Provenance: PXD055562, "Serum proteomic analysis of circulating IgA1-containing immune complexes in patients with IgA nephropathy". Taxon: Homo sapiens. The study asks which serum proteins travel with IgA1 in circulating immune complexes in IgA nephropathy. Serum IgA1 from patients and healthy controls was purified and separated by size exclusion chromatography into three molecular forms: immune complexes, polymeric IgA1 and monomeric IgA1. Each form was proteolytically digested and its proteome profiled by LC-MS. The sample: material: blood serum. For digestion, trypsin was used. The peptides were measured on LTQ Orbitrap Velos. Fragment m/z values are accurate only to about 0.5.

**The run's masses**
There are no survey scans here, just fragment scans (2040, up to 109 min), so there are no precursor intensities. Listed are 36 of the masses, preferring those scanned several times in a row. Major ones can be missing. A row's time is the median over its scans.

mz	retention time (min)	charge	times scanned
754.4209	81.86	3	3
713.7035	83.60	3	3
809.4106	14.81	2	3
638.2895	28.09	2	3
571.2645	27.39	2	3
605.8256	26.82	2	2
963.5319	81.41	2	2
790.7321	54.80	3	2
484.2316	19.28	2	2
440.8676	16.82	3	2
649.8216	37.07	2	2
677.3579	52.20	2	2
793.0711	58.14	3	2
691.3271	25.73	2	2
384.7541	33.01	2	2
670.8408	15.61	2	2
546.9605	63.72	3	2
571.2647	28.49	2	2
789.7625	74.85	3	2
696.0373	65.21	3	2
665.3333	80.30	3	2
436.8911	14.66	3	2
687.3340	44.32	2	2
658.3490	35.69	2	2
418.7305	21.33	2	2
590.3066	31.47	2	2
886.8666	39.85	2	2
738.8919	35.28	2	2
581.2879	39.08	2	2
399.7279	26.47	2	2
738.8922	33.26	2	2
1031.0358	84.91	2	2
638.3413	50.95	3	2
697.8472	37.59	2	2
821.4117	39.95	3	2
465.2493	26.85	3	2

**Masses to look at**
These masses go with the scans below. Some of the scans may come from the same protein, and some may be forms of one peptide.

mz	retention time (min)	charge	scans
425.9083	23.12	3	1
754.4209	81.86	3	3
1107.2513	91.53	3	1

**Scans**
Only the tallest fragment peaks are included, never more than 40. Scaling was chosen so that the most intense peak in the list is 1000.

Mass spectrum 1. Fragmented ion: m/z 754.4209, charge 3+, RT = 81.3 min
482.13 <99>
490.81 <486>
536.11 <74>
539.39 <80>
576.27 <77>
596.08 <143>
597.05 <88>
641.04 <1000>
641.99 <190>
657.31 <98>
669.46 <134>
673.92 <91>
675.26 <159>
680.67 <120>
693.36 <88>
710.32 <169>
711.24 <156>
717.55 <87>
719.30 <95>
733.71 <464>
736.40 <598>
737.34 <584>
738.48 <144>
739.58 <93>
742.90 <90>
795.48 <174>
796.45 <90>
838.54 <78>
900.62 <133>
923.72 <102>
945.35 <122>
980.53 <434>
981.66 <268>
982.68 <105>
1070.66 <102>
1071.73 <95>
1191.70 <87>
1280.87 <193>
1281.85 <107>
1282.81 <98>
Interpreted peaks: 536.11 = b10^2+ | 641.04 = b12^2+ | 669.46 = b13^2+ | 680.67 = y14^2+ | 733.71 = b14^2+ | 838.54 = b16^2+ | 1070.66 = b10 | 1191.70 = y12 | 1280.87 = b12 | 1281.85 = b12 M+1
Candidates:
1. AAYQQVIQPALPGQPLPGASVR: 60%
From: E3 ubiquitin ligase TRAF3IP2 (TRAF3IP2, O43734), if the peptide is right

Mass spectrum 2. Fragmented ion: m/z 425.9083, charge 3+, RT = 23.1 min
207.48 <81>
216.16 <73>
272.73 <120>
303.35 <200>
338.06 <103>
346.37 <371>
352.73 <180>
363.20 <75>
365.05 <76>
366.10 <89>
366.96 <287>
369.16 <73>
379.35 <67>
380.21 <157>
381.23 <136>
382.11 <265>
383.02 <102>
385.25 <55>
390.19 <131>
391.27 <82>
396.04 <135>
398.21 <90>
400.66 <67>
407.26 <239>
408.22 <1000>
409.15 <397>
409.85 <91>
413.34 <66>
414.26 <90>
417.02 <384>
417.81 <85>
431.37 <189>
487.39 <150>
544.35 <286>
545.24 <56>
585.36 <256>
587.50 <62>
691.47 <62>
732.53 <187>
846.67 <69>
Interpreted peaks: 216.16 = y3^2+ | 272.73 = y4^2+ | 303.35 = y2 | 346.37 = y5^2+ | 366.96 = b6^2+ | 396.04 = y6^2+ | 413.34 = y3-18 | 414.26 = y3-17 or b7-18^2+ | 431.37 = y3 | 487.39 = b8^2+ | 544.35 = y4 | 545.24 = y4 M+1 | 585.36 = b5 | 691.47 = y5 | 732.53 = b6
Candidates:
1. VKEEVFIQQR: 85%
2. SPMDLSTIKRK: 10%
More than one peptide fits the precursor and some of the fragments.

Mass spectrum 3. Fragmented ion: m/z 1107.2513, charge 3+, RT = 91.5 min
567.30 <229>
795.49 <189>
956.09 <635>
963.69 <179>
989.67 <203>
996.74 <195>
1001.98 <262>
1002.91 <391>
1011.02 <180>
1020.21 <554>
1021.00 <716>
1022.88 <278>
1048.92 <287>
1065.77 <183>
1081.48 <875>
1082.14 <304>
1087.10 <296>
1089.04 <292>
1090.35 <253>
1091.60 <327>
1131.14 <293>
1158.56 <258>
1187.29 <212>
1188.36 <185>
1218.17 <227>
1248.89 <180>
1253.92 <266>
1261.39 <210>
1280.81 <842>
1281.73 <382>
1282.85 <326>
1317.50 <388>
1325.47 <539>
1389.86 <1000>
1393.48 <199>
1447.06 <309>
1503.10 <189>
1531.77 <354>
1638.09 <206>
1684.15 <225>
Interpreted peaks: 795.49 = y7 | 956.09 = b16^2+ | 1002.91 = y17^2+ | 1021.00 = b17^2+ | 1081.48 = y19^2+ | 1131.14 = y20^2+ | 1158.56 = b9 | 1280.81 = y11 | 1281.73 = y11 M+1 | 1325.47 = y23^2+ | 1389.86 = y24^2+ | 1503.10 = y26^2+
Candidates:
1. WELLQQM[Oxidation]NVGTRPIN[Deamidated]LEPIFQGYIDSLK: 20%
2. WELLQQM[Oxidation]NVGTRPINLEPIFQ[Deamidated]GYIDSLK: 10%
Localization is not certain.
From: Keratin, type II cytoskeletal 2 epidermal (KRT2, P35908) (or a close relative), if the peptide is right

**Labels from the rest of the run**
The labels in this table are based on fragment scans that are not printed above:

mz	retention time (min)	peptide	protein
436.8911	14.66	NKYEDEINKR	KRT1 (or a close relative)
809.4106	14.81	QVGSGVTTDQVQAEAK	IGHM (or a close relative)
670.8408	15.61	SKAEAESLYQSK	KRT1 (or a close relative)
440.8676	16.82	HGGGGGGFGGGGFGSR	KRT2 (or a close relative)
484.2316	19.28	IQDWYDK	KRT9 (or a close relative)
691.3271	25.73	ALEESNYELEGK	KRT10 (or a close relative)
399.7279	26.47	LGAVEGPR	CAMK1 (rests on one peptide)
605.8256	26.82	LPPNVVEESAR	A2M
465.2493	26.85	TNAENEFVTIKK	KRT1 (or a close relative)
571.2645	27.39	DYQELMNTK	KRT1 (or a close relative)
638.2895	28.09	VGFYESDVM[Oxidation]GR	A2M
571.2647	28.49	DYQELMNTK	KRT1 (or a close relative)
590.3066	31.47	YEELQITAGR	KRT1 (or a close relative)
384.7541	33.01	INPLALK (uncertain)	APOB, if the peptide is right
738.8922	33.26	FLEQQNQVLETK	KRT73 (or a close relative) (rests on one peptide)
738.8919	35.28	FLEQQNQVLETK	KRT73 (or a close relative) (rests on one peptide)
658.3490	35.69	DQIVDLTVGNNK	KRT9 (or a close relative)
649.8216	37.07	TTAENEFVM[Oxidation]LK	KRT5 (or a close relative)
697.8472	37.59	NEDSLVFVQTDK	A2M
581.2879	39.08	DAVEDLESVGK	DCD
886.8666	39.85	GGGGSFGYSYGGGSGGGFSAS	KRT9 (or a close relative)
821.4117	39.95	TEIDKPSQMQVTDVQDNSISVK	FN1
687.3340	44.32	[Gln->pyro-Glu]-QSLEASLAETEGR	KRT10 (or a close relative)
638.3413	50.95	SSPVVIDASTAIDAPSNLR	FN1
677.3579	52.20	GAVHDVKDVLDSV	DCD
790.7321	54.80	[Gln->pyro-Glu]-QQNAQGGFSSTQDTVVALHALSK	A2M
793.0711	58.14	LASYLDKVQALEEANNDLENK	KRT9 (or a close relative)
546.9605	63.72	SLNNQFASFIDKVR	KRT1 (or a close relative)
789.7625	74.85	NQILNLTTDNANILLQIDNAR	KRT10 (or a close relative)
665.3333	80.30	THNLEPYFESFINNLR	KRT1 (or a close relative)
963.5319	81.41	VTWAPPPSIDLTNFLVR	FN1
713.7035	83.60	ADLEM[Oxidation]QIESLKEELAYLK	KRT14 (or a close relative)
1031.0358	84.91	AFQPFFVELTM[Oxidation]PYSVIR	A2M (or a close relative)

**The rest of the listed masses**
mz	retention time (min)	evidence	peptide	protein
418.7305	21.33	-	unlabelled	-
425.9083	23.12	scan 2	VKEEVFIQQR	-
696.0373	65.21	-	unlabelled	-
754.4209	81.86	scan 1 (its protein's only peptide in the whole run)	AAYQQVIQPALPGQPLPGASVR (uncertain)	TRAF3IP2, if the peptide is right (rests on one peptide)
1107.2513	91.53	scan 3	WELLQQM[Oxidation]NVGTRPIN[Deamidated]LEPIFQGYIDSLK (only a guess)	KRT2 (or a close relative), if the peptide is right